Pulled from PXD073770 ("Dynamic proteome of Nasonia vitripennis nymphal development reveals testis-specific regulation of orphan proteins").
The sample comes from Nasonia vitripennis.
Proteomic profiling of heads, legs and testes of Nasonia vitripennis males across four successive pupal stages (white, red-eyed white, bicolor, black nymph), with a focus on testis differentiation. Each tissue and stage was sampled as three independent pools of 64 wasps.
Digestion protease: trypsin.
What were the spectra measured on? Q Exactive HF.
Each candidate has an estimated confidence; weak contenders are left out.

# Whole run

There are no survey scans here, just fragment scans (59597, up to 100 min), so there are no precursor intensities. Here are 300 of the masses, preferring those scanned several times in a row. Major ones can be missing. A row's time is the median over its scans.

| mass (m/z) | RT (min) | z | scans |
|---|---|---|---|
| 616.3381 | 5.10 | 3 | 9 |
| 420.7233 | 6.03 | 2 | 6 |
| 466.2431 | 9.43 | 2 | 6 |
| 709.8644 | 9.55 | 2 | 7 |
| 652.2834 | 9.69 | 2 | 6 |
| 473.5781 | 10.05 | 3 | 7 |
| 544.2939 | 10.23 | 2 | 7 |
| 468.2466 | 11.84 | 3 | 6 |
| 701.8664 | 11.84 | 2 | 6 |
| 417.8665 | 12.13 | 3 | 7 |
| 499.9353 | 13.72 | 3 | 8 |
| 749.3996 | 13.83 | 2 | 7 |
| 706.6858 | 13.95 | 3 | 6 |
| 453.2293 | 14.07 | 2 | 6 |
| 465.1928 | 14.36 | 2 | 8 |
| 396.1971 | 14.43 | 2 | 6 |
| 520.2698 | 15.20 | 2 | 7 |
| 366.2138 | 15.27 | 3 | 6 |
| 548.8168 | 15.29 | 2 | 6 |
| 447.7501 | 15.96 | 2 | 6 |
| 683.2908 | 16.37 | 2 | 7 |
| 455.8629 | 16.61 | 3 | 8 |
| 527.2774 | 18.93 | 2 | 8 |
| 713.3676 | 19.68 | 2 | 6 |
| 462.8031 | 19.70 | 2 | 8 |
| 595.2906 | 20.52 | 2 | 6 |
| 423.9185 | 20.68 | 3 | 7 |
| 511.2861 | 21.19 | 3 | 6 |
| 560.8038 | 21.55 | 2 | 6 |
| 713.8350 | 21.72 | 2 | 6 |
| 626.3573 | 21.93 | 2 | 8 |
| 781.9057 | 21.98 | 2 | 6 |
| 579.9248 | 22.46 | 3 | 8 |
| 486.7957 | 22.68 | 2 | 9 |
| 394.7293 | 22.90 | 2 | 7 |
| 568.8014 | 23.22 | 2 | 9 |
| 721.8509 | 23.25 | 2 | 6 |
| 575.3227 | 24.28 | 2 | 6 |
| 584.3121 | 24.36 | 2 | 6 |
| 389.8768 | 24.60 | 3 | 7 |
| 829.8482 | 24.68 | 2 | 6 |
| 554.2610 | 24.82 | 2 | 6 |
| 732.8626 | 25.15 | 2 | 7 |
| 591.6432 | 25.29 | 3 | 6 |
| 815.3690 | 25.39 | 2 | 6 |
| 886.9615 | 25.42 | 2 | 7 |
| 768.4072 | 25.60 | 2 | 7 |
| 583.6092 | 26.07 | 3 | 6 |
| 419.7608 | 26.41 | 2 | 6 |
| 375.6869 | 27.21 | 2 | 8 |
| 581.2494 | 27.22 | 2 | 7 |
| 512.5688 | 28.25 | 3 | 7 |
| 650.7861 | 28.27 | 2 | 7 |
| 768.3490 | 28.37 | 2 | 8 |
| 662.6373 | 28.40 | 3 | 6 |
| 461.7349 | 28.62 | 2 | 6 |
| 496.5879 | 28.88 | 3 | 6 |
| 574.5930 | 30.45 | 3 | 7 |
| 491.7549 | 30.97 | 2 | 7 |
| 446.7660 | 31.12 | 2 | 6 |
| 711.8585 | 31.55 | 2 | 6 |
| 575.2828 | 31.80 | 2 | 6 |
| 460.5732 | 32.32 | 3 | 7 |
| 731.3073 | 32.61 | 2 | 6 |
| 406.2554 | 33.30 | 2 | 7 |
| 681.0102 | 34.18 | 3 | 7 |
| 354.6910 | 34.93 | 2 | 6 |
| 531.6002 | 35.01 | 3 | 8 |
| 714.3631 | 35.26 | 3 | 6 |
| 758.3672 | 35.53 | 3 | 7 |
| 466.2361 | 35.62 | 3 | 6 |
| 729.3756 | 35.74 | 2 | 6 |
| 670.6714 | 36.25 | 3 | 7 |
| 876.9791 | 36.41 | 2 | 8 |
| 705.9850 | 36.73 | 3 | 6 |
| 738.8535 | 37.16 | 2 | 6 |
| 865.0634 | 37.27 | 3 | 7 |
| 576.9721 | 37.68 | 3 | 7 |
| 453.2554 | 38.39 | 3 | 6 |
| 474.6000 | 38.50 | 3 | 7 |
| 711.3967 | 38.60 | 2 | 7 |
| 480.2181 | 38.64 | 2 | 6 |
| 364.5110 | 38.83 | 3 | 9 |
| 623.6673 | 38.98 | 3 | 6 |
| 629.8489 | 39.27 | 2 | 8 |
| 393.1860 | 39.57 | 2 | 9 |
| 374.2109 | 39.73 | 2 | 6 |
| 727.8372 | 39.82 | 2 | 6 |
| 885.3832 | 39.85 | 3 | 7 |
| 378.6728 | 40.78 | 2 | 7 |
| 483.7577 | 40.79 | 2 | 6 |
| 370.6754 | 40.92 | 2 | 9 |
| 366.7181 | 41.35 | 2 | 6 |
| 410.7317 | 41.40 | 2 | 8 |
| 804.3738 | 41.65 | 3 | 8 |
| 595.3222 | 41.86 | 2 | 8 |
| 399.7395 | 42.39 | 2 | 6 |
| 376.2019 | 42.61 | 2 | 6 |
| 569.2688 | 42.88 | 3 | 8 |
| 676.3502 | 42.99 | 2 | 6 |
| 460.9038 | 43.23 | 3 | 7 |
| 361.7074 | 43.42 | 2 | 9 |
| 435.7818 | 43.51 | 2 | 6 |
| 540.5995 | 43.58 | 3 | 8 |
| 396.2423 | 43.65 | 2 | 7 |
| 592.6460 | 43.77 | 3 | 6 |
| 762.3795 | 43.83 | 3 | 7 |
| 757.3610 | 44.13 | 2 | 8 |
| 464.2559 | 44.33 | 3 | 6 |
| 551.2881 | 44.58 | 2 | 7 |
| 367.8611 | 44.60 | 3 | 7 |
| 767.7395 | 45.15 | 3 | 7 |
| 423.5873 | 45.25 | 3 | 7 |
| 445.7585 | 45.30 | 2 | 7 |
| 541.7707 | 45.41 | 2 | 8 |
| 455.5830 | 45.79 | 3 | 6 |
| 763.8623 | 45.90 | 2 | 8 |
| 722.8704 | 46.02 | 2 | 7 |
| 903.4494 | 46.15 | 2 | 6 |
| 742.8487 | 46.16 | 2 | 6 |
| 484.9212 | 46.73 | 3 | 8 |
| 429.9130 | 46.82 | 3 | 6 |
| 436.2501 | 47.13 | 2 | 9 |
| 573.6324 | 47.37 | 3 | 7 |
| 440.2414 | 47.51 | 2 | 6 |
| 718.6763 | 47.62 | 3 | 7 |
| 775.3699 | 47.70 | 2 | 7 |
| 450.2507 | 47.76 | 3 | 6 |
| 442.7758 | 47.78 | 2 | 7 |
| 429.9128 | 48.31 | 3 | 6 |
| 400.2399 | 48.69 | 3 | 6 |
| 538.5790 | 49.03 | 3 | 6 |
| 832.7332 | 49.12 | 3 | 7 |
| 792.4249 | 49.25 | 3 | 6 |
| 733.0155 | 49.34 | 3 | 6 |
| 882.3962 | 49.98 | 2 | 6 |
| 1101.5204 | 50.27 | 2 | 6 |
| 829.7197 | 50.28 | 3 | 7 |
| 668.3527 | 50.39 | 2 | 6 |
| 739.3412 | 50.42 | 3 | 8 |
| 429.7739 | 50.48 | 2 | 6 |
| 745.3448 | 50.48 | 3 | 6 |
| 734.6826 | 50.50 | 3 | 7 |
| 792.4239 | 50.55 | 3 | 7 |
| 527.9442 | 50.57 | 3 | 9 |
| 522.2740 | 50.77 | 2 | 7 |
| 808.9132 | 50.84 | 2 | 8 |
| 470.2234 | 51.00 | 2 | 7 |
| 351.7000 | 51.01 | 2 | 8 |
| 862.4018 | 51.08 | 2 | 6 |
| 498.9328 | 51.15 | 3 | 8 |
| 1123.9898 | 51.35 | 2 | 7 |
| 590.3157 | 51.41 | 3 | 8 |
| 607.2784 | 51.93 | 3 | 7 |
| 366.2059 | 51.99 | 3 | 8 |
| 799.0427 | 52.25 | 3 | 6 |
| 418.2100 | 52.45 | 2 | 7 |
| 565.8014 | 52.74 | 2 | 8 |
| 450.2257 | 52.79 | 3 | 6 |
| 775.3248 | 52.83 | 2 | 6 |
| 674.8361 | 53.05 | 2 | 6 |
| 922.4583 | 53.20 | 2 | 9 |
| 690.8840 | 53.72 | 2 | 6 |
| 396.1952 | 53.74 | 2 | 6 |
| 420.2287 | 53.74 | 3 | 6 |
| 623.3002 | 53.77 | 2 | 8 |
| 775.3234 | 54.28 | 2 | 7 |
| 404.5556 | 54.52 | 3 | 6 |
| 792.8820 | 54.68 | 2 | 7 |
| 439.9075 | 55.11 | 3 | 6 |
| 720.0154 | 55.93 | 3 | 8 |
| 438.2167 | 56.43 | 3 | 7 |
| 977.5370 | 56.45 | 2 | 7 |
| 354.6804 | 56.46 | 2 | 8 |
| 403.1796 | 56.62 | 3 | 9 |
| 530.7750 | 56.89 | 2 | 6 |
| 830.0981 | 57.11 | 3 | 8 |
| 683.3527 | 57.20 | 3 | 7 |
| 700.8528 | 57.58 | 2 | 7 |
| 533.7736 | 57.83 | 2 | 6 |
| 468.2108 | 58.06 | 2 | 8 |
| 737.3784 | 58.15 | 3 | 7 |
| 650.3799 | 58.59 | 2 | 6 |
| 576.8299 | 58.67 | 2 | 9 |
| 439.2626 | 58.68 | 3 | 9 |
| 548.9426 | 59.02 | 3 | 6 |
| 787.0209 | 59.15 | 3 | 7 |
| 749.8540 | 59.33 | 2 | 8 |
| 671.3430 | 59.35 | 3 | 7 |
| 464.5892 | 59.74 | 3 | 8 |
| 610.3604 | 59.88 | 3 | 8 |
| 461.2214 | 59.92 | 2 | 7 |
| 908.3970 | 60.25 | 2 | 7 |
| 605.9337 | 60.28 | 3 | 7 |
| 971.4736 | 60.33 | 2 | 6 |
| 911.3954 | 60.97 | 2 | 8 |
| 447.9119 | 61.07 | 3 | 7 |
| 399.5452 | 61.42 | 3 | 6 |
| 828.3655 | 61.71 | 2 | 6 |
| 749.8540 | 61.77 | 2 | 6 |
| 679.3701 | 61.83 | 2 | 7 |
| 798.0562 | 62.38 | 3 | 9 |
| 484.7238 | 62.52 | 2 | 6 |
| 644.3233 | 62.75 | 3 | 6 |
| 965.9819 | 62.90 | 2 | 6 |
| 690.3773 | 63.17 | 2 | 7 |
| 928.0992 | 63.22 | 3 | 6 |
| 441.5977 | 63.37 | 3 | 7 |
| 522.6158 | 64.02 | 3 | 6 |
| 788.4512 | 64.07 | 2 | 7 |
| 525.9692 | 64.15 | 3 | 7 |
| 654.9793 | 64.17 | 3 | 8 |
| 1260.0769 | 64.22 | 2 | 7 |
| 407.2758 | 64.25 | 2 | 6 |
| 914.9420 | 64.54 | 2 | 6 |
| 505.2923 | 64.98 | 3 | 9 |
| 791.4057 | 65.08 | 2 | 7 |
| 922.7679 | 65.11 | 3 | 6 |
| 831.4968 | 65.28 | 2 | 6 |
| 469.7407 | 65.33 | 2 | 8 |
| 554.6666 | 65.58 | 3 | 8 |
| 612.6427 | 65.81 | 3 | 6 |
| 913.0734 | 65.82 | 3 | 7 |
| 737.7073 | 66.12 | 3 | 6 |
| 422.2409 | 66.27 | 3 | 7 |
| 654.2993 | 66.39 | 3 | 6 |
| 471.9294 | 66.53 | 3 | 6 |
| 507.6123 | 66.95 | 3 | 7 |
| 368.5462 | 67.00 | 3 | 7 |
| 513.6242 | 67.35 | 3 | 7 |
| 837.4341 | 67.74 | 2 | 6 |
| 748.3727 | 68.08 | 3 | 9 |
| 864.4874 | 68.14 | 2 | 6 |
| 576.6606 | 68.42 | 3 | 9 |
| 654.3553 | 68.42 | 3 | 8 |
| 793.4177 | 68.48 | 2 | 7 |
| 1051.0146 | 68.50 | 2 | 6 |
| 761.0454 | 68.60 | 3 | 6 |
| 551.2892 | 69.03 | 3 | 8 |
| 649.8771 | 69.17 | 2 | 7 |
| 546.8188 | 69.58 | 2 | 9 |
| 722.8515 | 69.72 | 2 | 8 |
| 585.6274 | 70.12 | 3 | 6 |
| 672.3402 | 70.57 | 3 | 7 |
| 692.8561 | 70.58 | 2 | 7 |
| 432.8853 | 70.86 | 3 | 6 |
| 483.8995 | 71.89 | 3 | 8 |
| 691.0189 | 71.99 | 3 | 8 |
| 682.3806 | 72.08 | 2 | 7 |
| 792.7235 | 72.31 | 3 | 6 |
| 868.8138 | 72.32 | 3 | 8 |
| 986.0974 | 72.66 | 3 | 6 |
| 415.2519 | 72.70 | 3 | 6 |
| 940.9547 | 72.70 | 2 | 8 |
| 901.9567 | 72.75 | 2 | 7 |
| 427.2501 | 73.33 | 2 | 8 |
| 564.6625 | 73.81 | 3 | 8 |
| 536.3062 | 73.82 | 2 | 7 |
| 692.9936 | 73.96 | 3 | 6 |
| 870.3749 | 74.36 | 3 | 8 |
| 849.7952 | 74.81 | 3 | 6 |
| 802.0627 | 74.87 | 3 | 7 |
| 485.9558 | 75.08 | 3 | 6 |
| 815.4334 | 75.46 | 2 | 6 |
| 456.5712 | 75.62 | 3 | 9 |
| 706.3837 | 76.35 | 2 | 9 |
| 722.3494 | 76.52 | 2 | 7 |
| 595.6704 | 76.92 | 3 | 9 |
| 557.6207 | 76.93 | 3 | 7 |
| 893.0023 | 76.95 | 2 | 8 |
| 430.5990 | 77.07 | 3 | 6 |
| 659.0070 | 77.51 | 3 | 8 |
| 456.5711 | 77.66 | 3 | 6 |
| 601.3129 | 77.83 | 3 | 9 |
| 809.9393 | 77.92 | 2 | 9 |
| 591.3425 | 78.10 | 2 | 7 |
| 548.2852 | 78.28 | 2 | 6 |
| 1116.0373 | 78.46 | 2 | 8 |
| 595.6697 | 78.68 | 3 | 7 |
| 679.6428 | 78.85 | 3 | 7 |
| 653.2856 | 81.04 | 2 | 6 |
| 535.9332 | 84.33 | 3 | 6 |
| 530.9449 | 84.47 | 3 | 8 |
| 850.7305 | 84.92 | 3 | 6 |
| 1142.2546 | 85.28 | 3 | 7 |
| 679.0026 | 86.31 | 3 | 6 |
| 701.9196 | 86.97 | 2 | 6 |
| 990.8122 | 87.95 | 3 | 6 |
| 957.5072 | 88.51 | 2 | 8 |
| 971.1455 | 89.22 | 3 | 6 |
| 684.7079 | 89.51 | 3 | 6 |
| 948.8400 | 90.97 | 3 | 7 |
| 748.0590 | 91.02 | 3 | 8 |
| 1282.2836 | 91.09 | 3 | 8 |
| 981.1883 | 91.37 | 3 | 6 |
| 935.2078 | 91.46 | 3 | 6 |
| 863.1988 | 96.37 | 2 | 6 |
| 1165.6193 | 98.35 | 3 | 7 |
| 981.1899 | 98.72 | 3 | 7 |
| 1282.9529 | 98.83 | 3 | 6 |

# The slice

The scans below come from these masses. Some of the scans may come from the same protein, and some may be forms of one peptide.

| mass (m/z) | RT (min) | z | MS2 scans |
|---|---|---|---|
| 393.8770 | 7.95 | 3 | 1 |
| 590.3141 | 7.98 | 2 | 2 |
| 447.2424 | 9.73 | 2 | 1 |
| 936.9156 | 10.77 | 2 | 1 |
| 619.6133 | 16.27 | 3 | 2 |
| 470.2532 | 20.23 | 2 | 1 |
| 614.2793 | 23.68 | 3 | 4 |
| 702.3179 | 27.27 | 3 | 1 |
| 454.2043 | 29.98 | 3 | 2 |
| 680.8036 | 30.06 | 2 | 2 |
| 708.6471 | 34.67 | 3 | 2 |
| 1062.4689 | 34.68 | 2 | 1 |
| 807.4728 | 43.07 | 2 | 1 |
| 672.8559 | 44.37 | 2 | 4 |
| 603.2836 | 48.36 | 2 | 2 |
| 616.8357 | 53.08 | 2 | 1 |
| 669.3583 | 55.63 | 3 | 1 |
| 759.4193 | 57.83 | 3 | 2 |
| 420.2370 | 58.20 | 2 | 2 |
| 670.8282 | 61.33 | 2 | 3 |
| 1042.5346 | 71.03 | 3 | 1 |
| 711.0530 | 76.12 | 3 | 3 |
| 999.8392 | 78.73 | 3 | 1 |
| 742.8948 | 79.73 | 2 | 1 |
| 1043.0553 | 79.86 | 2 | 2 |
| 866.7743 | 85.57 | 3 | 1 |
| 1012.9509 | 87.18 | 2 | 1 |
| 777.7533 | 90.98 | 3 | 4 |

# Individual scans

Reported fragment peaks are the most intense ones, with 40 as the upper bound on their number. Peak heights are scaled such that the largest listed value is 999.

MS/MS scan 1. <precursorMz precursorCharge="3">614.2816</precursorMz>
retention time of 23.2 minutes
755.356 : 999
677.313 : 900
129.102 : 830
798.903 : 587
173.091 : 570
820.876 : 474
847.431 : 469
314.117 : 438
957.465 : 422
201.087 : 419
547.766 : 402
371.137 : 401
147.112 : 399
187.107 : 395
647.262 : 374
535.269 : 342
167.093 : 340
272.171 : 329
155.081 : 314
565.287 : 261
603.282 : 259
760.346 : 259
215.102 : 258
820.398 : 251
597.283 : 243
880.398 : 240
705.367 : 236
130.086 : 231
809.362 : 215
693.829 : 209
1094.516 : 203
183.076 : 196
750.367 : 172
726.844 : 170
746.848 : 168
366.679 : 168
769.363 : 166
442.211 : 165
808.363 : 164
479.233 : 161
Fragment ions:
y14^2+ 755.356
y12^2+ 677.313
y1-H2O 129.102
a2 173.091
y15^2+ 820.876
b3-H2O 314.117
y9 957.465
b2 201.087
y10^2+ 547.766
b4-H2O 371.137
y1 147.112
y5 535.269
y11-NH3^2+ 603.282
y8 820.398
y7 705.367
y1-NH3 130.086
y10 1094.516
b2-H2O 183.076
y13^2+ 726.844
y14-NH3^2+ 746.848
y9^2+ 479.233
Proposed peptide: EAMGVMQHHDAVTGTEK [almost certain, 99%]

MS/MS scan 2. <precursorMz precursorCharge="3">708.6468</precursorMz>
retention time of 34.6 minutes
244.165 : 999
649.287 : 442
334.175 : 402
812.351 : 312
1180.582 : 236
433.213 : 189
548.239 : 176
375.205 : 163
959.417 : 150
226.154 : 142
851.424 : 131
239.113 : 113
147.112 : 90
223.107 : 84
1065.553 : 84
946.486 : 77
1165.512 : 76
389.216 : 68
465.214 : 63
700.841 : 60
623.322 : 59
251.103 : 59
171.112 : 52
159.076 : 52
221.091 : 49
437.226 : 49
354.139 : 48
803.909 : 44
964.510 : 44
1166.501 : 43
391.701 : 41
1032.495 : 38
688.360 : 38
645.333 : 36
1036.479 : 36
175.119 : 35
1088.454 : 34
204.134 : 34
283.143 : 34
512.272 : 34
Fragment ions:
y6 649.287
y7 812.351
y4 433.213
y5 548.239
y8 959.417
a2 223.107
b10 1165.512
b2 251.103
b9 1036.479
y1 175.119
y9 1088.454
Proposed peptide: YSSNLKNNDEFYTDSNGR [highly likely, 90%]

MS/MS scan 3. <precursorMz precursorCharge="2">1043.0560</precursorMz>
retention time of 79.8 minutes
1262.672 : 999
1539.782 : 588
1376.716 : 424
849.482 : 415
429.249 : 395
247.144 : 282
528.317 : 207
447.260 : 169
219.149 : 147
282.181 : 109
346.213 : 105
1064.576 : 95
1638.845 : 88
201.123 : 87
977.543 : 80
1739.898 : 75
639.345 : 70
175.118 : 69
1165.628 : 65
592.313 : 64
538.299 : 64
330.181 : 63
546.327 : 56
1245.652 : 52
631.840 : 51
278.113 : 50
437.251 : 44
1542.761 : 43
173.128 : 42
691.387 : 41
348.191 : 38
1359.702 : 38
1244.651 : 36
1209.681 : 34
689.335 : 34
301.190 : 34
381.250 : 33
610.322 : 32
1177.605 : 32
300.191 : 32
Fragment ions:
y11 1262.672
y13 1539.782
y12 1376.716
y7 849.482
b4-H2O 429.249
b2 247.144
b5-H2O 528.317
b4 447.260
a2 219.149
internal-VVT-H2O 282.181
b3 346.213
y9 1064.576
y14 1638.845
internal-VT 201.123
y8 977.543
y15 1739.898
y5 639.345
y1 175.118
y10 1165.628
y4 538.299
b5 546.327
y11-NH3 1245.652
y11^2+ 631.840
internal-YN 278.113
y3 437.251
internal-VT-CO 173.128
b6-H2O 691.387
y12-NH3 1359.702
y11-H2O 1244.651
internal-VVT 300.191
Proposed peptide: FVVTVYNPTSQPLTTYVR [almost certain, 99%]

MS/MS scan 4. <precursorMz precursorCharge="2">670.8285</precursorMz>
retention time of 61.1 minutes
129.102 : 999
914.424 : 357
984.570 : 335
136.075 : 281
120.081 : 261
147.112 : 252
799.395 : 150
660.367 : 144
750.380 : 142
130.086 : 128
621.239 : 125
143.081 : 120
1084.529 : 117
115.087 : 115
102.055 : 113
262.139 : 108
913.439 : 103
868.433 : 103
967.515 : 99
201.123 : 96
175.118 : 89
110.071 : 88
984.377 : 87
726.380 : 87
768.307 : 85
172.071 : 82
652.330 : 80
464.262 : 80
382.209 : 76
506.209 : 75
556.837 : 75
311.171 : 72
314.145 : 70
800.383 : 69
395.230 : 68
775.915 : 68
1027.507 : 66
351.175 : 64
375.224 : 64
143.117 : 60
Fragment ions:
y1-H2O 129.102
y7 914.424
imm(F) 120.081
y1 147.112
y6 799.395
y1-NH3 130.086
b2 143.081
y9 1084.529
a2 115.087
imm(E) 102.055
y5 652.330
b4 314.145
y3 395.230
y8 1027.507
Proposed peptide: AANGLDFEQTFK [almost certain, 99%]
Likely co-fragmented peptide: LAHEDIAYIDTFDC[Carbamidomethyl]NGR, 3+, precursor 670.64. Ions: y1 175.118, y5 621.239, b7 750.380, y6 768.307, b8 913.439, y8 984.377

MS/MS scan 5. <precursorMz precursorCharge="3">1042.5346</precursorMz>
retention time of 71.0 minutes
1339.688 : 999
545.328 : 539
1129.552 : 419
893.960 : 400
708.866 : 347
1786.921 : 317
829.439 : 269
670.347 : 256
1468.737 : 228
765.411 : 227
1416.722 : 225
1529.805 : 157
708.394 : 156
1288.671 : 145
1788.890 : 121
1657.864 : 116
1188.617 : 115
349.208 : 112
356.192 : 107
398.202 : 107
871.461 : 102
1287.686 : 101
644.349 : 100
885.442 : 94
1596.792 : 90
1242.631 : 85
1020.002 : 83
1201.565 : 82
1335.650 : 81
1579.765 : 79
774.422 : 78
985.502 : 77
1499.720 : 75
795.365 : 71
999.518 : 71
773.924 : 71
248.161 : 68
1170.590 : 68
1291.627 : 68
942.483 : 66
Fragment ions:
y12 1339.688
y5 545.328
y10 1129.552
b14^2+ 893.960
b11^2+ 708.866
b14 1786.921
b13^2+ 829.439
y12^2+ 670.347
y13 1468.737
b12^2+ 765.411
b11 1416.722
b12 1529.805
y6 708.394
b13 1657.864
b9 1188.617
y3 349.208
y7 871.461
b10 1287.686
b10^2+ 644.349
b14-NH3^2+ 885.442
y14 1596.792
y11 1242.631
y14-NH3 1579.765
y8 985.502
y2 248.161
b9-H2O 1170.590
b15^2+ 942.483
Proposed peptide: KLNYRPTWEVELQEPISGNYYPVTTK [almost certain, 99%]

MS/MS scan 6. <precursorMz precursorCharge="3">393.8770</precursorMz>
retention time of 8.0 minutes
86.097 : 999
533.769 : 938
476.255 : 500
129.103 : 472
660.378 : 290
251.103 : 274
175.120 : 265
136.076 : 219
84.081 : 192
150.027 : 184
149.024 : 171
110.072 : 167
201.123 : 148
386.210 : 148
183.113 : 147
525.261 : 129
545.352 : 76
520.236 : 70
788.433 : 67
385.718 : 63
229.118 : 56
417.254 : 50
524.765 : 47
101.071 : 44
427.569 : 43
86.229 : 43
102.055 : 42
Fragment ions:
imm(L/I) 86.097
y8^2+ 533.769
y7^2+ 476.255
y5 660.378
y1 175.120
imm(Y) 136.076
imm(K-NH3) 84.081
a2 201.123
y6-NH3^2+ 386.210
y8-NH3^2+ 525.261
y4 545.352
b4 520.236
y6 788.433
y6-H2O^2+ 385.718
b2 229.118
y3 417.254
y8-H2O^2+ 524.765
imm(Q) 101.071
Proposed peptide: LDYQDKNKR [almost certain, 99%]

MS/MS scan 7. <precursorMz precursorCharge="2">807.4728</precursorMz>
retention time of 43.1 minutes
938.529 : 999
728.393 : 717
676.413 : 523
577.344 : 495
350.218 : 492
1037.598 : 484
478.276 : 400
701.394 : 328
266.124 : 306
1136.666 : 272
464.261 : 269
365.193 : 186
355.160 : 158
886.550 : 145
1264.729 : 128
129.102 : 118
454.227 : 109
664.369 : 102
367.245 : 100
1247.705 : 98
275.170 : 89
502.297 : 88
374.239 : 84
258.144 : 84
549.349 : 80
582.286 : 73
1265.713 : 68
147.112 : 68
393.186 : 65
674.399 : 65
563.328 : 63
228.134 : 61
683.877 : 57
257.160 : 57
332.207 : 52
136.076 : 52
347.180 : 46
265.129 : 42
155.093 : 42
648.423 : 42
Fragment ions:
y8 938.529
y6 728.393
b6 676.413
b5 577.344
b3 350.218
y9 1037.598
b4 478.276
y12^2+ 701.394
internal-HQ 266.124
y10 1136.666
internal-VHQV 464.261
internal-VHQ 365.193
internal-PEQ 355.160
b8 886.550
y11 1264.729
y1-H2O 129.102
internal-PEQV 454.227
internal-PIPEQV 664.369
y11-NH3 1247.705
y2 275.170
y4 502.297
y3 374.239
y2-NH3 258.144
a5 549.349
internal-PEQVQ 582.286
y1 147.112
internal-QV 228.134
y2-H2O 257.160
b3-H2O 332.207
Proposed peptide: IVHQVVPIPEQVQK [almost certain, 99%]

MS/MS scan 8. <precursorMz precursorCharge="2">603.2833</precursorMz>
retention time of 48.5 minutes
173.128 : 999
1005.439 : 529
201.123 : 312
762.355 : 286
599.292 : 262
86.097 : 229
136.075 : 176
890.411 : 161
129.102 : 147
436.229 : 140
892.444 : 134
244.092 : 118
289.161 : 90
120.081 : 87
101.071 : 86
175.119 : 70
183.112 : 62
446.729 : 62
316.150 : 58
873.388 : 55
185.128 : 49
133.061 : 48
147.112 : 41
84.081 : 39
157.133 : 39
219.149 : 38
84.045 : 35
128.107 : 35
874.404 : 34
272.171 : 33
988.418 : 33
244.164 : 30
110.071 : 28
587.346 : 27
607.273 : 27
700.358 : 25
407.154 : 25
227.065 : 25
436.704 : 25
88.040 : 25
Fragment ions:
a2 173.128
y8 1005.439
b2 201.123
y6 762.355
y5 599.292
imm(Y) 136.075
y7 890.411
y4 436.229
internal-DQ 244.092
y3 289.161
imm(F) 120.081
imm(Q) 101.071
y1 175.119
b2-H2O 183.112
b3 316.150
y7-NH3 873.388
imm(Q-NH3) 84.045
y8-NH3 988.418
b5 607.273
internal-DQY 407.154
imm(D) 88.040
Proposed peptide: TVDQYYFGGR [almost certain, 99%]

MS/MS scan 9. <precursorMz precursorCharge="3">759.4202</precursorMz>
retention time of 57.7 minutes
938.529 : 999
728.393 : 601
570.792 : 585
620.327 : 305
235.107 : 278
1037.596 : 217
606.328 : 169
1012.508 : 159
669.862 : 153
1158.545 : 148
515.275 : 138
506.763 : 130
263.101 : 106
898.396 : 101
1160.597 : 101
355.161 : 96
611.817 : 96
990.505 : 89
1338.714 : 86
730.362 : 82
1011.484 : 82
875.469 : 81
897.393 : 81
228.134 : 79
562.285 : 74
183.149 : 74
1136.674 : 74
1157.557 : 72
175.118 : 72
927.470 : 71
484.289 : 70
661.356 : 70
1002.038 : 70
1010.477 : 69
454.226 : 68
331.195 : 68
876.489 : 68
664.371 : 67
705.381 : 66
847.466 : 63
Compared with scan 7, the neutral mass is about 662.31 Da heavier. Recurring here: that scan's y6, y8, y9 and y10. Shifted by that mass: scan 7's b6 to 1338.714 (b12 here).
Fragment ions:
y8 938.529
y6 728.393
b10^2+ 570.792
b11^2+ 620.327
a2 235.107
y9 1037.596
b12^2+ 669.862
b9^2+ 506.763
b2 263.101
internal-PEQ 355.161
b11-NH3^2+ 611.817
b12 1338.714
b8 875.469
internal-QV 228.134
b10-NH3^2+ 562.285
y10 1136.674
y4-H2O 484.289
internal-PEQV 454.226
a8 847.466
Proposed peptide: DFTGNKIVHQVVPIPEQVQK [highly likely, 90%]

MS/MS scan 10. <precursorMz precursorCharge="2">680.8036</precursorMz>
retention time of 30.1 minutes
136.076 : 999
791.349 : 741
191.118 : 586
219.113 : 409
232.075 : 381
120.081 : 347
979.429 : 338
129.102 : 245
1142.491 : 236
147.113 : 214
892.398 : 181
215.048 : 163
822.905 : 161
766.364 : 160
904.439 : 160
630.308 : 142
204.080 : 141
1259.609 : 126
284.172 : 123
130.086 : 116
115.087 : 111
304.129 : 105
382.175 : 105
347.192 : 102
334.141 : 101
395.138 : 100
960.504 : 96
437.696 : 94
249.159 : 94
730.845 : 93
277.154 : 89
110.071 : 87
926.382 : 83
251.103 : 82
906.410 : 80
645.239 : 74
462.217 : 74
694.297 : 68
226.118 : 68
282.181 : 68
Fragment ions:
imm(Y) 136.076
y6 791.349
a2 191.118
b2 219.113
imm(F) 120.081
y8 979.429
y1-H2O 129.102
y9 1142.491
y1 147.113
y7 892.398
y2 284.172
y1-NH3 130.086
b3 382.175
y7-H2O^2+ 437.696
imm(H) 110.071
internal-YS 251.103
y5 694.297
Proposed peptide: AFYSTPSC[Carbamidomethyl]YHK [almost certain, 99%]

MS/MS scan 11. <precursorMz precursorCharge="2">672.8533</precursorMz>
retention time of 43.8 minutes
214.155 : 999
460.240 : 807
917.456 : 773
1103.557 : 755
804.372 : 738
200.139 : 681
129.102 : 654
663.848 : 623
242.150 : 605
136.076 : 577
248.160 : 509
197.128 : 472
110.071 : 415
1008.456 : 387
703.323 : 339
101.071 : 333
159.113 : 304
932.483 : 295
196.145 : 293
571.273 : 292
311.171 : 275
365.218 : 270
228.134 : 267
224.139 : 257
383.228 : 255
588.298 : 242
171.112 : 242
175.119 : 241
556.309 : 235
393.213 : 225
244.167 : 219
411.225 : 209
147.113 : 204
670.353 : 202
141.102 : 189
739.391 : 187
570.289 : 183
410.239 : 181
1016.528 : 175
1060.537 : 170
Fragment ions:
a2 214.155
y4 460.240
y8 917.456
y10 1103.557
y7 804.372
y1-H2O 129.102
precursor-H2O^2+ 663.848
b2 242.150
y2 248.160
y6 703.323
a1 101.071
y5-NH3 571.273
b3-H2O 311.171
b2-H2O 224.139
y5 588.298
b4-NH3 411.225
y1 147.113
b7-H2O 739.391
y5-H2O 570.289
b4-H2O 410.239
y9 1016.528
Proposed peptide: QLSVLTDQPDTK [almost certain, 99%]

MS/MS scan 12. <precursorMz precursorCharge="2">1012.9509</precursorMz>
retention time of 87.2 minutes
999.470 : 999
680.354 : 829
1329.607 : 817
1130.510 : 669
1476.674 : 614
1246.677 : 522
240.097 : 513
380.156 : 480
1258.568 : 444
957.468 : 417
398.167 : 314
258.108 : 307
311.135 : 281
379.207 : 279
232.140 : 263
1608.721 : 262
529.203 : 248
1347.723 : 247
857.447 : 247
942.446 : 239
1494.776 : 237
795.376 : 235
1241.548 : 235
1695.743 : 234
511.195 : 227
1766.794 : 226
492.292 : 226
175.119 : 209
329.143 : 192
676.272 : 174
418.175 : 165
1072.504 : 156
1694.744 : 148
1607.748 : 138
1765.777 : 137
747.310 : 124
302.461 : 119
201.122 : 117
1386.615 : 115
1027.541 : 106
Fragment ions:
y9 999.470
y6 680.354
y12 1329.607
y10 1130.510
y13 1476.674
b2-H2O 240.097
y11 1258.568
b4-H2O 398.167
b2 258.108
b3-H2O 311.135
y3 379.207
y2 232.140
b5-H2O 529.203
y8 942.446
y7 795.376
y11-NH3 1241.548
y15 M+1 1695.743
y16 M+1 1766.794
y4 492.292
y1 175.119
b3 329.143
b6-H2O 676.272
internal-QASM 418.175
y15 1694.744
y16 1765.777
b7-H2O 747.310
Proposed peptide: EQASMFAQMGFDGMLFGR selected as M+2 [almost certain, 99%]

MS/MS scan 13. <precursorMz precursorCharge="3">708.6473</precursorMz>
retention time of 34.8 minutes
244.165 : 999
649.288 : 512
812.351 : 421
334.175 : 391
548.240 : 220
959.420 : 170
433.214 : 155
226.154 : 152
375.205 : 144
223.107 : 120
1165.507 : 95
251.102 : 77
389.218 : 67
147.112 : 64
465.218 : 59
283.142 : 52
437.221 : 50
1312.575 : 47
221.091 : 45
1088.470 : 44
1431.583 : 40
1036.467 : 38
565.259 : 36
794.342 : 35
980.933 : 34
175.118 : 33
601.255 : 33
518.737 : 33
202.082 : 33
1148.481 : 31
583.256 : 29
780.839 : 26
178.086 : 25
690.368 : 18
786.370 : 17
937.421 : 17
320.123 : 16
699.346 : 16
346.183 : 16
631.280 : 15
The same precursor as scan 2 and at about the same time. Shared peaks include scan 2's b10, y1, y4, y5, y6, y7, y8 and y9.
Fragment ions:
y6 649.288
y7 812.351
y5 548.240
y8 959.420
y4 433.214
a2 223.107
b10 1165.507
b2 251.102
b11 1312.575
y9 1088.470
y12 1431.583
b9 1036.467
b5 565.259
y7-H2O 794.342
y17^2+ 980.933
y1 175.118
b9^2+ 518.737
internal-SN 202.082
b10-NH3 1148.481
b10^2+ 583.256
y16^2+ 937.421
b3-H2O 320.123
y3 346.183
y6-H2O 631.280
Proposed peptide: YSSNLKNNDEFYTDSNGR [almost certain, 99%]

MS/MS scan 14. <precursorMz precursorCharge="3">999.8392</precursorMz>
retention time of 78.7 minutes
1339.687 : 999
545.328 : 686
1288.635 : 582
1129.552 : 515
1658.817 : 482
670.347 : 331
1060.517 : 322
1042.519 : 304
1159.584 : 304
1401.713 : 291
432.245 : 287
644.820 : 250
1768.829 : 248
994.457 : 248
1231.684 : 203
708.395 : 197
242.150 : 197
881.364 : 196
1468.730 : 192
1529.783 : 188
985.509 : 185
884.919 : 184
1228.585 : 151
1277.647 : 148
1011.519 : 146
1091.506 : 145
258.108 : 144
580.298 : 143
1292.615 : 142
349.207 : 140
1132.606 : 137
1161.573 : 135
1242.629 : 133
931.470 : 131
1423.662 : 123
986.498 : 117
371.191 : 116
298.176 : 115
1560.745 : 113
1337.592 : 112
Against scan 5, the neutral mass is about 128.09 Da lighter. The peaks in common include that scan's y3, y5, y6, y10, y11, y12, y12^2+ and y13. Moved by the same mass, divided by the ion's charge: that scan's b9 to 1060.517 (b8 here), b10 to 1159.584 (b9 here), b10^2+ to 580.298 (b9^2+ here), b11 to 1288.635 (b10 here), b11^2+ to 644.820 (b10^2+ here).
Fragment ions:
y12 1339.687
y5 545.328
b10 1288.635
y10 1129.552
b13 1658.817
y12^2+ 670.347
b8 1060.517
y9 1042.519
b9 1159.584
b11 1401.713
b10^2+ 644.820
y6 708.395
internal-LQ 242.150
y13 1468.730
b12 1529.783
internal-QE 258.108
b9^2+ 580.298
y3 349.207
y11 1242.629
b7 931.470
internal-ELQ 371.191
internal-PIS 298.176
Proposed peptide: LNYRPTWEVELQEPISGNYYPVTTK [almost certain, 99%]

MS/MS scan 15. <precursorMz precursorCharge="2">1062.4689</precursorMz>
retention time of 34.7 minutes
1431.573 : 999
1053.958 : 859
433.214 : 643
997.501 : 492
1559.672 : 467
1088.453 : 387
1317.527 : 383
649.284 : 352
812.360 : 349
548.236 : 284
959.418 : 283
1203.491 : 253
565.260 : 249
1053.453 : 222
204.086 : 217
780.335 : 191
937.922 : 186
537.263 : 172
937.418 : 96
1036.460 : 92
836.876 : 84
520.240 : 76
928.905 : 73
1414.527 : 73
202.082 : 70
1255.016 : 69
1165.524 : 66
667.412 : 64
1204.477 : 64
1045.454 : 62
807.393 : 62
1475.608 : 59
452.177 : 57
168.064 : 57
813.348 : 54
The same neutral mass as scan 13, at another charge and at about the same time. Shared peaks include that scan's y4, y5, y6, y7, y8, y9, y12 and y16^2+.
Fragment ions:
y12 1431.573
precursor-NH3^2+ 1053.958
y4 433.214
y13 1559.672
y9 1088.453
y11 1317.527
y6 649.284
y7 812.360
y5 548.236
y8 959.418
y10 1203.491
b5 565.260
precursor-H2O^2+ 1053.453
y13^2+ 780.335
y16^2+ M+1 937.922
a5 537.263
y16^2+ 937.418
b9 1036.460
y14^2+ 836.876
y16-NH3^2+ 928.905
y12-NH3 1414.527
internal-SN 202.082
b10 1165.524
b7 807.393
b4 452.177
Proposed peptide: YSSNLKNNDEFYTDSNGR [almost certain, 99%]

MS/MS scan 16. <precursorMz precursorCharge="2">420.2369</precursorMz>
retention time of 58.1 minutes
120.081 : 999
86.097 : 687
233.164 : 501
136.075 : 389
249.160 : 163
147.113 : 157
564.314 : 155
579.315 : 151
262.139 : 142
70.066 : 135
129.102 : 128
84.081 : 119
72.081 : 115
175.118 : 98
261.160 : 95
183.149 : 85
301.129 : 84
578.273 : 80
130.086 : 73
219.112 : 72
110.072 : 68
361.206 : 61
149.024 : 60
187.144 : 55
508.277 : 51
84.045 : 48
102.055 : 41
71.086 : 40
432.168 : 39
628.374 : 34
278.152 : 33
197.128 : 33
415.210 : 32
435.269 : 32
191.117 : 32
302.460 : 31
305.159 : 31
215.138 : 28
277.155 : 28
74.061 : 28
Fragment ions:
imm(F) 120.081
imm(L/I) 86.097
a2 233.164
y1 147.113
y5 579.315
y2 262.139
y1-H2O 129.102
imm(K-NH3) 84.081
imm(V) 72.081
b2 261.160
y1-NH3 130.086
internal-AF 219.112
y3 361.206
y4 508.277
internal-AF-CO 191.117
Proposed peptide: FLAFVDK [almost certain, 99%]

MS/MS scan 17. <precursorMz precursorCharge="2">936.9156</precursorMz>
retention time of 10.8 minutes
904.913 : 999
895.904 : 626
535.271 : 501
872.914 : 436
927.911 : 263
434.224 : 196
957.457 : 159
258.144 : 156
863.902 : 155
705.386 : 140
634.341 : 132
Fragment ions:
precursor-CH4SO^2+ 904.913
y5 535.271
precursor-H2O^2+ 927.911
y4 434.224
y9 957.457
y2-H2O 258.144
y7 705.386
y6 634.341
Proposed peptide: EAM[Oxidation]GVM[Oxidation]QHHDAVTGTEK [highly likely, 90%]

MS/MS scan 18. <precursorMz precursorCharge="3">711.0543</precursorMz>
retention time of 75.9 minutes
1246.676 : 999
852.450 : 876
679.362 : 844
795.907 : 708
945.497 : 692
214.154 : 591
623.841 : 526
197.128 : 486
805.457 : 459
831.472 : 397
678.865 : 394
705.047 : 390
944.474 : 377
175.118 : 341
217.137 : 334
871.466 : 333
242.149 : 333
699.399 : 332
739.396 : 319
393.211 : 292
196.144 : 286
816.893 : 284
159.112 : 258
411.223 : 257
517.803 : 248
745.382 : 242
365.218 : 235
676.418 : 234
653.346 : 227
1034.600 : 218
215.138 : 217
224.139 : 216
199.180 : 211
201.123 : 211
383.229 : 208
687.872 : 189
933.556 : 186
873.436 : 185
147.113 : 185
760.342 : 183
Relative to scan 11, the neutral mass is about 786.45 Da heavier. Recurring here: scan 11's b2. Moved by the same mass: scan 11's y1 to 933.556 (y7 here), y2 to 1034.600 (y8 here), y4 to 1246.676 (y10 here).
Fragment ions:
y10 1246.676
y14^2+ 852.450
y11-NH3^2+ 679.362
y13^2+ 795.907
y16^2+ 945.497
a2 214.154
y10^2+ 623.841
internal-LT-H2O 197.128
y6 805.457
y11-H2O^2+ 678.865
precursor-H2O^3+ 705.047
y1 175.118
b2 242.149
b7-H2O 739.396
b4-NH3 411.223
y8^2+ 517.803
y12^2+ 745.382
y5 676.418
y8 1034.600
internal-LT 215.138
b2-H2O 224.139
internal-LS 201.123
y11^2+ 687.872
y7 933.556
Proposed peptide: QLSVLTDQPDTKELQLFR [almost certain, 99%]

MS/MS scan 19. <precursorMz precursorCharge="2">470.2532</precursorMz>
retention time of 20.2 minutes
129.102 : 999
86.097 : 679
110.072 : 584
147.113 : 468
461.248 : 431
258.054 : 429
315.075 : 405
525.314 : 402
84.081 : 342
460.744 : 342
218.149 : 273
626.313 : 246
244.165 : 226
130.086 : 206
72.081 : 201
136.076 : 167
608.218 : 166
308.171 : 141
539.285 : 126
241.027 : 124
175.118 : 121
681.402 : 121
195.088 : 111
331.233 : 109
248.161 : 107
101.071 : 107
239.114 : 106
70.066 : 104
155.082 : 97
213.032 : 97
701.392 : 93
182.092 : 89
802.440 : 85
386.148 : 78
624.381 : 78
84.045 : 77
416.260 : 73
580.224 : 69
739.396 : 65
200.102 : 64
Fragment ions:
y1-H2O 129.102
imm(L/I) 86.097
y1 147.113
precursor-H2O^2+ M+1 461.248
imm(K-NH3) 84.081
precursor-H2O^2+ 460.744
y5 626.313
y1-NH3 130.086
imm(Y) 136.076
y4 539.285
y2 248.161
a1 101.071
b2-H2O 182.092
imm(Q-NH3) 84.045
y6 739.396
b2 200.102
Proposed peptide: QALSYQTK selected as M+1 [almost certain, 99%]

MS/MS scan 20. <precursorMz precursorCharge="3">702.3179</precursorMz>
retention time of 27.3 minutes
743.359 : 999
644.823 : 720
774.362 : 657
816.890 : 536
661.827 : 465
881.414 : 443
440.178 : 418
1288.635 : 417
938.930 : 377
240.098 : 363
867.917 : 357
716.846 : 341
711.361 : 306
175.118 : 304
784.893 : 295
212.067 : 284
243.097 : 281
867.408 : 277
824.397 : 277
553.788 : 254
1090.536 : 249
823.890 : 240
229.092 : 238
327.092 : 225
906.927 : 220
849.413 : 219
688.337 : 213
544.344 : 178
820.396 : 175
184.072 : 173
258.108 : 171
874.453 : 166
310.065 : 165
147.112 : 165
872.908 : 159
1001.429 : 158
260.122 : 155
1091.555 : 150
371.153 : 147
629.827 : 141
Fragment ions:
y12^2+ 743.359
y13^2+ 816.890
y11^2+ 661.827
y14^2+ 881.414
internal-EFY 440.178
y15^2+ 938.930
y12-CH4SO^2+ 711.361
y1 175.118
y13-CH4SO^2+ 784.893
b2-NH3 212.067
y9^2+ 553.788
b2 229.092
b3-NH3 327.092
y15-CH4SO^2+ 906.927
y14-CH4SO^2+ 849.413
y14-NH3^2+ 872.908
y11-CH4SO^2+ 629.827
Proposed peptide: NNDEFYTDSNGREM[Oxidation]LKR [highly likely, 90%]

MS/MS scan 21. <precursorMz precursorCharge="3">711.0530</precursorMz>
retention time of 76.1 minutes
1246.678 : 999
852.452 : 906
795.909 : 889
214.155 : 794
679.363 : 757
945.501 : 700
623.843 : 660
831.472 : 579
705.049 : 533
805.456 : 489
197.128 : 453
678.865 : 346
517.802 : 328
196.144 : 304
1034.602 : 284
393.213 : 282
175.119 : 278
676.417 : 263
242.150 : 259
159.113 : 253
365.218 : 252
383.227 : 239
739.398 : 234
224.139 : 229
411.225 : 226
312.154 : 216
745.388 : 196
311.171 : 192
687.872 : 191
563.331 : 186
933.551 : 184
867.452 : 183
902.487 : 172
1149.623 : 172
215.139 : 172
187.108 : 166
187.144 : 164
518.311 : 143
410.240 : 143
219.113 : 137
The same precursor as scan 18 and at about the same time. Recurring here: scan 18's y8^2+, y10, y10^2+, y11^2+, y12^2+, y13^2+, y14^2+ and y16^2+.
Fragment ions:
y10 1246.678
y14^2+ 852.452
y13^2+ 795.909
a2 214.155
y11-NH3^2+ 679.363
y16^2+ 945.501
y10^2+ 623.843
precursor-H2O^3+ 705.049
y6 805.456
internal-LT-H2O 197.128
y11-H2O^2+ 678.865
y8^2+ 517.802
y8 1034.602
y1 175.119
y5 676.417
b2 242.150
internal-SV-CO 159.113
b7-H2O 739.398
b2-H2O 224.139
b4-NH3 411.225
b3-NH3 312.154
y12^2+ 745.388
b3-H2O 311.171
y11^2+ 687.872
y4 563.331
y7 933.551
b8-H2O 867.452
y9 1149.623
internal-LT 215.139
internal-SV 187.108
internal-LT-CO 187.144
b4-H2O 410.240
Proposed peptide: QLSVLTDQPDTKELQLFR [almost certain, 99%]

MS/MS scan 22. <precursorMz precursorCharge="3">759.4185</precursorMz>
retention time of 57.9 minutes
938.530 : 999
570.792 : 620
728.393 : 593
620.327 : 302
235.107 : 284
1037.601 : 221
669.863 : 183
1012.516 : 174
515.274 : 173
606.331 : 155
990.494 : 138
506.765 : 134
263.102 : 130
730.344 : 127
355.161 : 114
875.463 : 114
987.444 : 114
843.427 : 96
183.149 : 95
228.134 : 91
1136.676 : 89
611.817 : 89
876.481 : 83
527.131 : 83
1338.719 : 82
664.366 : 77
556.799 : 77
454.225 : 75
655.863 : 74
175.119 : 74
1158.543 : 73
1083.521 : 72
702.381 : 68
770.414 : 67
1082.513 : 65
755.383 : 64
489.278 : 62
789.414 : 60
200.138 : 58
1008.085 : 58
Same precursor as scan 9 and at about the same time. Recurring here: that scan's b10^2+, b11^2+, b12, b12^2+, y6, y8, y9 and y10.
Fragment ions:
y8 938.530
b10^2+ 570.792
y6 728.393
b11^2+ 620.327
a2 235.107
y9 1037.601
b12^2+ 669.863
b9 1012.516
b9^2+ 506.765
b2 263.102
internal-PEQ 355.161
b8 875.463
internal-QV 228.134
y10 1136.676
b11-NH3^2+ 611.817
b12 1338.719
internal-PIPEQV 664.366
internal-QV-CO 200.138
Proposed peptide: DFTGNKIVHQVVPIPEQVQK [highly likely, 90%]

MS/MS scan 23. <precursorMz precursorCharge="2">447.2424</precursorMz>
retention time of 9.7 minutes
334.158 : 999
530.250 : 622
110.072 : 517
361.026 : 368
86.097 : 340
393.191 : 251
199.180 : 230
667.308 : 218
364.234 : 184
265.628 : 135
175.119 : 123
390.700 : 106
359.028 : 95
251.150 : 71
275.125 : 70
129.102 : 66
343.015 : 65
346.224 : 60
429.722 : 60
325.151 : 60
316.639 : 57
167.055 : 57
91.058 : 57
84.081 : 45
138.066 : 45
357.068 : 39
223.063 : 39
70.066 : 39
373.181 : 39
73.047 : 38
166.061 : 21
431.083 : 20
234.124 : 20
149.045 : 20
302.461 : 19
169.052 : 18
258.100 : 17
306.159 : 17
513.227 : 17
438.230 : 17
Fragment ions:
y5^2+ 334.158
y4 530.250
imm(H) 110.072
imm(L/I) 86.097
y3 393.191
a2 199.180
y5 667.308
b3 364.234
y4^2+ 265.628
y1 175.119
y6^2+ 390.700
b4^2+ 251.150
internal-HH 275.125
b3-H2O 346.224
y5-H2O^2+ 325.151
y2 306.159
y4-NH3 513.227
Proposed peptide: LLHHSMR [almost certain, 99%]

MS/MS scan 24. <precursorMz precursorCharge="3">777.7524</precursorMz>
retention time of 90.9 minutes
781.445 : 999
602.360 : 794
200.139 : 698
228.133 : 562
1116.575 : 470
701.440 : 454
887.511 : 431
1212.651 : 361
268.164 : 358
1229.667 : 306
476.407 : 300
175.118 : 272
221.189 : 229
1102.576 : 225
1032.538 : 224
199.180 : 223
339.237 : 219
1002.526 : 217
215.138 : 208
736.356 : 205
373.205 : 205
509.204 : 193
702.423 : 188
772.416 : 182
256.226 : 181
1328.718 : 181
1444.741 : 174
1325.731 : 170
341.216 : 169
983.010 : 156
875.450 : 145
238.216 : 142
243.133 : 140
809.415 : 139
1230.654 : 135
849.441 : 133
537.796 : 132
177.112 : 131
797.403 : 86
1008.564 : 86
Fragment ions:
y5 602.360
y9 1116.575
y6 701.440
y7 887.511
y10-NH3 1212.651
b3 268.164
y10 1229.667
y1 175.118
b10 1102.576
y17^2+ 1032.538
y8 1002.526
internal-EI-CO 215.138
y11 1328.718
b13 1444.741
y16^2+ 983.010
b8 875.450
internal-EI 243.133
Proposed peptide: GPLVEEIHQVINDWVSQVIR [almost certain, 99%]
Likely co-fragmented peptide: NILGFNIPPLTPEK, 2+, precursor 776.94. Ions: b2 228.133, b3 341.216, y3 373.205, y7 781.445, y9 1008.564

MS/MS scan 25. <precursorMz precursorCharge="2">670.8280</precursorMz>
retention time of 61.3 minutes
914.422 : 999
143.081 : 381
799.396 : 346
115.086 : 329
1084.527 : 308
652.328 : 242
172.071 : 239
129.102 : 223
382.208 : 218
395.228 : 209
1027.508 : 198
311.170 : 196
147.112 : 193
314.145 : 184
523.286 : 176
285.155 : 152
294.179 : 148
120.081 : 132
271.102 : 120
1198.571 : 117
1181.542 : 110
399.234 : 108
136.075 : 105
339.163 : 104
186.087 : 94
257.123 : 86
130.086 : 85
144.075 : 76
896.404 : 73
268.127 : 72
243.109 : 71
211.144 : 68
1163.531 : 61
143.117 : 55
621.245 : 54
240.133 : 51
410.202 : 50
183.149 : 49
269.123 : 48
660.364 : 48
The same precursor as scan 4 and at about the same time. The peaks in common include that scan's b4, y1, y3, y5, y6, y7, y8 and y9.
Fragment ions:
y7 914.422
b2 143.081
y6 799.396
a2 115.086
y9 1084.527
y5 652.328
internal-NG 172.071
y1-H2O 129.102
y3 395.228
y8 1027.508
y1 147.112
b4 314.145
y4 523.286
internal-NGL 285.155
y2 294.179
imm(F) 120.081
y10 1198.571
y10-NH3 1181.542
internal-AN 186.087
b3 257.123
y1-NH3 130.086
internal-NG-CO 144.075
y7-H2O 896.404
internal-ANG 243.109
b5-NH3 410.202
Proposed peptide: AANGLDFEQTFK [almost certain, 99%]

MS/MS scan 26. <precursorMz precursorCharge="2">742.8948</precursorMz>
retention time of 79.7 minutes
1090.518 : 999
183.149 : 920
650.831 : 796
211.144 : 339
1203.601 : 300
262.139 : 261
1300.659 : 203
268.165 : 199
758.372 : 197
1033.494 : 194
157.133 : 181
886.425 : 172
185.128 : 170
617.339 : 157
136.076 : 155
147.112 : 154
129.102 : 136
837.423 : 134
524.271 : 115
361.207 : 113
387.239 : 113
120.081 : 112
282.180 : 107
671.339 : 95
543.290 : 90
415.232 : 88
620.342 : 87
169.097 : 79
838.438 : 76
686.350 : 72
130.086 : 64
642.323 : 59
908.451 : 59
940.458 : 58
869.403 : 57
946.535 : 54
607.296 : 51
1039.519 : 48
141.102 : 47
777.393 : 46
Fragment ions:
y9 1090.518
internal-PL-CO 183.149
y11^2+ 650.831
internal-PL 211.144
y10 1203.601
y2 262.139
y11 1300.659
internal-PLG 268.165
y6 758.372
y8 1033.494
a2 157.133
y7 886.425
b2 185.128
imm(Y) 136.076
y1 147.112
y1-H2O 129.102
y4 524.271
y3 361.207
imm(F) 120.081
b3 282.180
y5 671.339
internal-PLGFQ 543.290
internal-PLGF 415.232
internal-AP 169.097
y12^2+ 686.350
y1-NH3 130.086
y11-NH3^2+ 642.323
y7-NH3 869.403
internal-AP-CO 141.102
Proposed peptide: IAPLGFQSFYVDK [almost certain, 99%]

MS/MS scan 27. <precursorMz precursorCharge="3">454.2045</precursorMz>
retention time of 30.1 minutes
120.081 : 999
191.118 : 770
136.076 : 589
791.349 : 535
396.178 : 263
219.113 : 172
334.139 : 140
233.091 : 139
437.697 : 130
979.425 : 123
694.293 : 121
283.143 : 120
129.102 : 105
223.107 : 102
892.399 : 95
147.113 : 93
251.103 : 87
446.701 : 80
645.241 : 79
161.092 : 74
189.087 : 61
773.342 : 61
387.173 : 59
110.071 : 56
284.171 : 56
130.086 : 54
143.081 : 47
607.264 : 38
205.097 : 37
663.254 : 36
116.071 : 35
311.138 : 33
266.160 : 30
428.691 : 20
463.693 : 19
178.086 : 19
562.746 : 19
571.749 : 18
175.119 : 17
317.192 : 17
Same neutral mass as scan 10, in a different charge state and at about the same time. Recurring here: that scan's b2, y1, y2, y5, y6, y7 and y8.
Fragment ions:
imm(F) 120.081
a2 191.118
imm(Y) 136.076
y6 791.349
y6^2+ 396.178
b2 219.113
internal-YS-H2O 233.091
y7-H2O^2+ 437.697
y8 979.425
y5 694.293
internal-FY-CO 283.143
y1-H2O 129.102
internal-YS-CO 223.107
y7 892.399
y1 147.113
internal-YS 251.103
y7^2+ 446.701
internal-PSC[Carbamidomethyl]YH 645.241
internal-ST-CO 161.092
internal-ST 189.087
y6-H2O 773.342
y6-H2O^2+ 387.173
imm(H) 110.071
y2 284.171
y1-NH3 130.086
y4 607.264
internal-FY 311.138
y2-H2O 266.160
y9-H2O^2+ 562.746
y9^2+ 571.749
Proposed peptide: AFYSTPSC[Carbamidomethyl]YHK [almost certain, 99%]

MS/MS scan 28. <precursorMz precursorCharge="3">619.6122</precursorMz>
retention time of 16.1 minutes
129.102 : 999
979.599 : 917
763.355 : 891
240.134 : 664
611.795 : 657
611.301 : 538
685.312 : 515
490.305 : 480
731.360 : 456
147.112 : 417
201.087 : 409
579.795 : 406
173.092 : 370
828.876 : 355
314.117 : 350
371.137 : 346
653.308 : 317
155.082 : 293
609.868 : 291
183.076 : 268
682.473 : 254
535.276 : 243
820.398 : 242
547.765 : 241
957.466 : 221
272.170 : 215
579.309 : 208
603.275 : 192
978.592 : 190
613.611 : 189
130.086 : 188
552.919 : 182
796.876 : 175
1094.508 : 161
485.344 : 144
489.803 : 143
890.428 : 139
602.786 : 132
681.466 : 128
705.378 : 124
Relative to scan 17, the neutral mass is about 16.00 Da lighter. The peaks in common include that scan's y5, y7 and y9.
Fragment ions:
y1-H2O 129.102
y14^2+ 763.355
y11^2+ 611.795
y12^2+ 685.312
y14-CH4SO^2+ 731.360
y1 147.112
b2 201.087
a2 173.092
y15^2+ 828.876
b3-H2O 314.117
b4-H2O 371.137
y12-CH4SO^2+ 653.308
b2-H2O 183.076
y5 535.276
y8 820.398
y10^2+ 547.765
y9 957.466
y11-NH3^2+ 603.275
precursor-H2O^3+ 613.611
y1-NH3 130.086
y15^3+ 552.919
y15-CH4SO^2+ 796.876
y11-H2O^2+ 602.786
y7 705.378
Proposed peptide: EAMGVM[Oxidation]QHHDAVTGTEK [almost certain, 99%]

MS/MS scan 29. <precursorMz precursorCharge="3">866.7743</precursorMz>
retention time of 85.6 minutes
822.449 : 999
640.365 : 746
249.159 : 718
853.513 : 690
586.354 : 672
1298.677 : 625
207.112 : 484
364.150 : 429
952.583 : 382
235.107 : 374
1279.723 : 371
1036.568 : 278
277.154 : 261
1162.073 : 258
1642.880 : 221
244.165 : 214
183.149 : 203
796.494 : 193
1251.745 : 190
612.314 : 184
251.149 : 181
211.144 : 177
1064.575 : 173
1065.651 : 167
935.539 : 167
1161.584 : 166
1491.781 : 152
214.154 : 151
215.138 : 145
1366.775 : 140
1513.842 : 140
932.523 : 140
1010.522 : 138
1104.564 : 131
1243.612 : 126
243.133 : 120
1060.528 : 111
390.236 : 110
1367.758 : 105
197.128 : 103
Fragment ions:
a2 249.159
y8 853.513
y5 586.354
y9 952.583
b2 277.154
y14 1642.880
y7 796.494
y11 1251.745
y10 1065.651
y20^2+ 1161.584
y12 1366.775
y13 1513.842
y17^2+ 1010.522
y19^2+ 1104.564
y3 390.236
Proposed peptide: IYNGMDYVEFDWLVGPIPVKDK [almost certain, 99%]

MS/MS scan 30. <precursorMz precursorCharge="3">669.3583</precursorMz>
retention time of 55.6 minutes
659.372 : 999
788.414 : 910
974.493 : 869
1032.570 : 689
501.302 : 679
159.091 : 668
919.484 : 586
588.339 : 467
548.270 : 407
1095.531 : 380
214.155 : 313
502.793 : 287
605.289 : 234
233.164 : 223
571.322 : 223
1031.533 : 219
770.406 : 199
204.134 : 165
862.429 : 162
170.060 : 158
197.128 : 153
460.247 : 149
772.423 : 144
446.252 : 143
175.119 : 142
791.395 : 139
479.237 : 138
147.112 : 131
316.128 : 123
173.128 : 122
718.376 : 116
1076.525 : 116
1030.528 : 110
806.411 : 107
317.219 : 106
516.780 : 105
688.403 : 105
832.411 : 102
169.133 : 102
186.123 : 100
Fragment ions:
y7 659.372
y8 788.414
y9 974.493
b9 1032.570
y5 501.302
imm(W) 159.091
b8 919.484
y6 588.339
y8-H2O 770.406
y2 204.134
b8^2+ 460.247
b7 772.423
y9-NH3^2+ 479.237
y1 147.112
internal-WE 316.128
y3 317.219
y2-H2O 186.123
Proposed peptide: LKDKTGEFIWEASPSLGK [almost certain, 99%]

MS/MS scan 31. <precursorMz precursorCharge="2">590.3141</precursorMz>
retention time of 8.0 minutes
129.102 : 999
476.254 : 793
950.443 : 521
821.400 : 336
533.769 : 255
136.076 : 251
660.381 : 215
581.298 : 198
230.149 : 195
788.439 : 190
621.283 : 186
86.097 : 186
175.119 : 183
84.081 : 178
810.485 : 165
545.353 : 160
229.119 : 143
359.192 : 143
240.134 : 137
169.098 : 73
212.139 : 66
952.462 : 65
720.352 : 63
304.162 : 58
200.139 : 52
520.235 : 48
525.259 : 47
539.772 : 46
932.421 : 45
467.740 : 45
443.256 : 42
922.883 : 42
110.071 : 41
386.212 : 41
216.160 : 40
The same neutral mass as scan 6, in a different charge state and at about the same time. The peaks in common include scan 6's b2, b4, y1, y4, y5, y6, y7^2+ and y8^2+.
Fragment ions:
y7^2+ 476.254
y8^2+ 533.769
imm(Y) 136.076
y5 660.381
precursor-H2O^2+ 581.298
y6 788.439
imm(L/I) 86.097
y1 175.119
imm(K-NH3) 84.081
y4 545.353
b2 229.119
b4 520.235
y8-NH3^2+ 525.259
y7-NH3^2+ 467.740
y6-NH3^2+ 386.212
Proposed peptide: LDYQDKNKR [highly likely, 90%]

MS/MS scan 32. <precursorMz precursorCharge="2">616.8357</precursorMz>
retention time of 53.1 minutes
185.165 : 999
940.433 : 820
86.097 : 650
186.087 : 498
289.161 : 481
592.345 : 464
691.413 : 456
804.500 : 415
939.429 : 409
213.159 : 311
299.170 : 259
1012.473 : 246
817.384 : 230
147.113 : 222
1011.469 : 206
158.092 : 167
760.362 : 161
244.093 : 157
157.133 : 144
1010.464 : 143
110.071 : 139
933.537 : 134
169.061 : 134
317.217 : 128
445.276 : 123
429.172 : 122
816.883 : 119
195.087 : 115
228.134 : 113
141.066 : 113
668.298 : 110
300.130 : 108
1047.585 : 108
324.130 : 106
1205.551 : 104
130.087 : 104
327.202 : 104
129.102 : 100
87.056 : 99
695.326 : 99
Fragment ions:
imm(L/I) 86.097
b2 186.087
y5 592.345
y6 691.413
y7 804.500
internal-QAV 299.170
y1 147.113
a2 158.092
y8 933.537
b2-NH3 169.061
y3 317.217
y4 445.276
b4 429.172
b3 300.130
y9 1047.585
y1-NH3 130.087
y1-H2O 129.102
imm(N) 87.056
Proposed peptide: ANNELVFQAVK [almost certain, 99%]

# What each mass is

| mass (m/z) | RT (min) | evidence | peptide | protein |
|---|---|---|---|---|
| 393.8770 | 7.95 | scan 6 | LDYQDKNKR | Alpha-mannosidase (A0A7M7GHV9) |
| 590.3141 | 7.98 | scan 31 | LDYQDKNKR | Alpha-mannosidase (A0A7M7GHV9) |
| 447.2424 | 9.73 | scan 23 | LLHHSMR | Alpha-mannosidase (A0A7M7GHV9) |
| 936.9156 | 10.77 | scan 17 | EAM[Oxidation]GVM[Oxidation]QHHDAVTGTEK | Alpha-mannosidase (A0A7M7GHV9) |
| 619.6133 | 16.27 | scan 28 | EAMGVM[Oxidation]QHHDAVTGTEK | Alpha-mannosidase (A0A7M7GHV9) |
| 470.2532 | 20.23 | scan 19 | QALSYQTK selected as M+1 | Alpha-mannosidase (A0A7M7GHV9) |
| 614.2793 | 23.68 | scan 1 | EAMGVMQHHDAVTGTEK | Alpha-mannosidase (A0A7M7GHV9) |
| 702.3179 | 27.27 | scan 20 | NNDEFYTDSNGREM[Oxidation]LKR | Alpha-mannosidase (A0A7M7GHV9) |
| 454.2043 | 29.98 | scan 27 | AFYSTPSC[Carbamidomethyl]YHK | Alpha-mannosidase (A0A7M7GHV9) |
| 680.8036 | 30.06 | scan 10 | AFYSTPSC[Carbamidomethyl]YHK | Alpha-mannosidase (A0A7M7GHV9) |
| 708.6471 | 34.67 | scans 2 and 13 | YSSNLKNNDEFYTDSNGR | Alpha-mannosidase (A0A7M7GHV9) |
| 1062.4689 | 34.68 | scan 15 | YSSNLKNNDEFYTDSNGR | Alpha-mannosidase (A0A7M7GHV9) |
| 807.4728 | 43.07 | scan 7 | IVHQVVPIPEQVQK | Alpha-mannosidase (A0A7M7GHV9) |
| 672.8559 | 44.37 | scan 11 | QLSVLTDQPDTK | Alpha-mannosidase (A0A7M7GHV9) |
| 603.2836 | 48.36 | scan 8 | TVDQYYFGGR | Alpha-mannosidase (A0A7M7GHV9) |
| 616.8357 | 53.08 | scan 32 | ANNELVFQAVK | Alpha-mannosidase (A0A7M7GHV9) |
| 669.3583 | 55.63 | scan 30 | LKDKTGEFIWEASPSLGK | Alpha-mannosidase (A0A7M7GHV9) |
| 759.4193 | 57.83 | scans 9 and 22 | DFTGNKIVHQVVPIPEQVQK | Alpha-mannosidase (A0A7M7GHV9) |
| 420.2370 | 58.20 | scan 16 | FLAFVDK | Alpha-mannosidase (A0A7M7GHV9) |
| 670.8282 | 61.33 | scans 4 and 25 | AANGLDFEQTFK | Alpha-mannosidase (A0A7M7GHV9) |
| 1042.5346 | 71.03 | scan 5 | KLNYRPTWEVELQEPISGNYYPVTTK | Alpha-mannosidase (A0A7M7GHV9) |
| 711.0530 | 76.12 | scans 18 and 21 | QLSVLTDQPDTKELQLFR | Alpha-mannosidase (A0A7M7GHV9) |
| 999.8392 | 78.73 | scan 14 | LNYRPTWEVELQEPISGNYYPVTTK | Alpha-mannosidase (A0A7M7GHV9) |
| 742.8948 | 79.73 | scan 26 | IAPLGFQSFYVDK | Alpha-mannosidase (A0A7M7GHV9) |
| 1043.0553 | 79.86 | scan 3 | FVVTVYNPTSQPLTTYVR | Alpha-mannosidase (A0A7M7GHV9) |
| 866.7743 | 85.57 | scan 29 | IYNGMDYVEFDWLVGPIPVKDK | Alpha-mannosidase (A0A7M7GHV9) |
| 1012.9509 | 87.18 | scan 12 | EQASMFAQMGFDGMLFGR selected as M+2 | Alpha-mannosidase (A0A7M7GHV9) |
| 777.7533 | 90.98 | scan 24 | GPLVEEIHQVINDWVSQVIR | Alpha-mannosidase (A0A7M7GHV9) |

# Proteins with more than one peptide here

- Scans 1, 2, 3, 4, 5, 6, 7, 8, 9, 10, 11, 12, 13, 14, 15, 16, 17, 18, 19, 20, 21, 22, 23, 24, 25, 26, 27, 28, 29, 30, 31 and 32: 23 peptides of Alpha-mannosidase (A0A7M7GHV9). These scans cover residues 66-75, 189-233, 282-296, 335-345, 398-432, 442-448, 493-510, 522-541, 549-572, 613-624, 667-708 and 717-765 of its 1010 residues.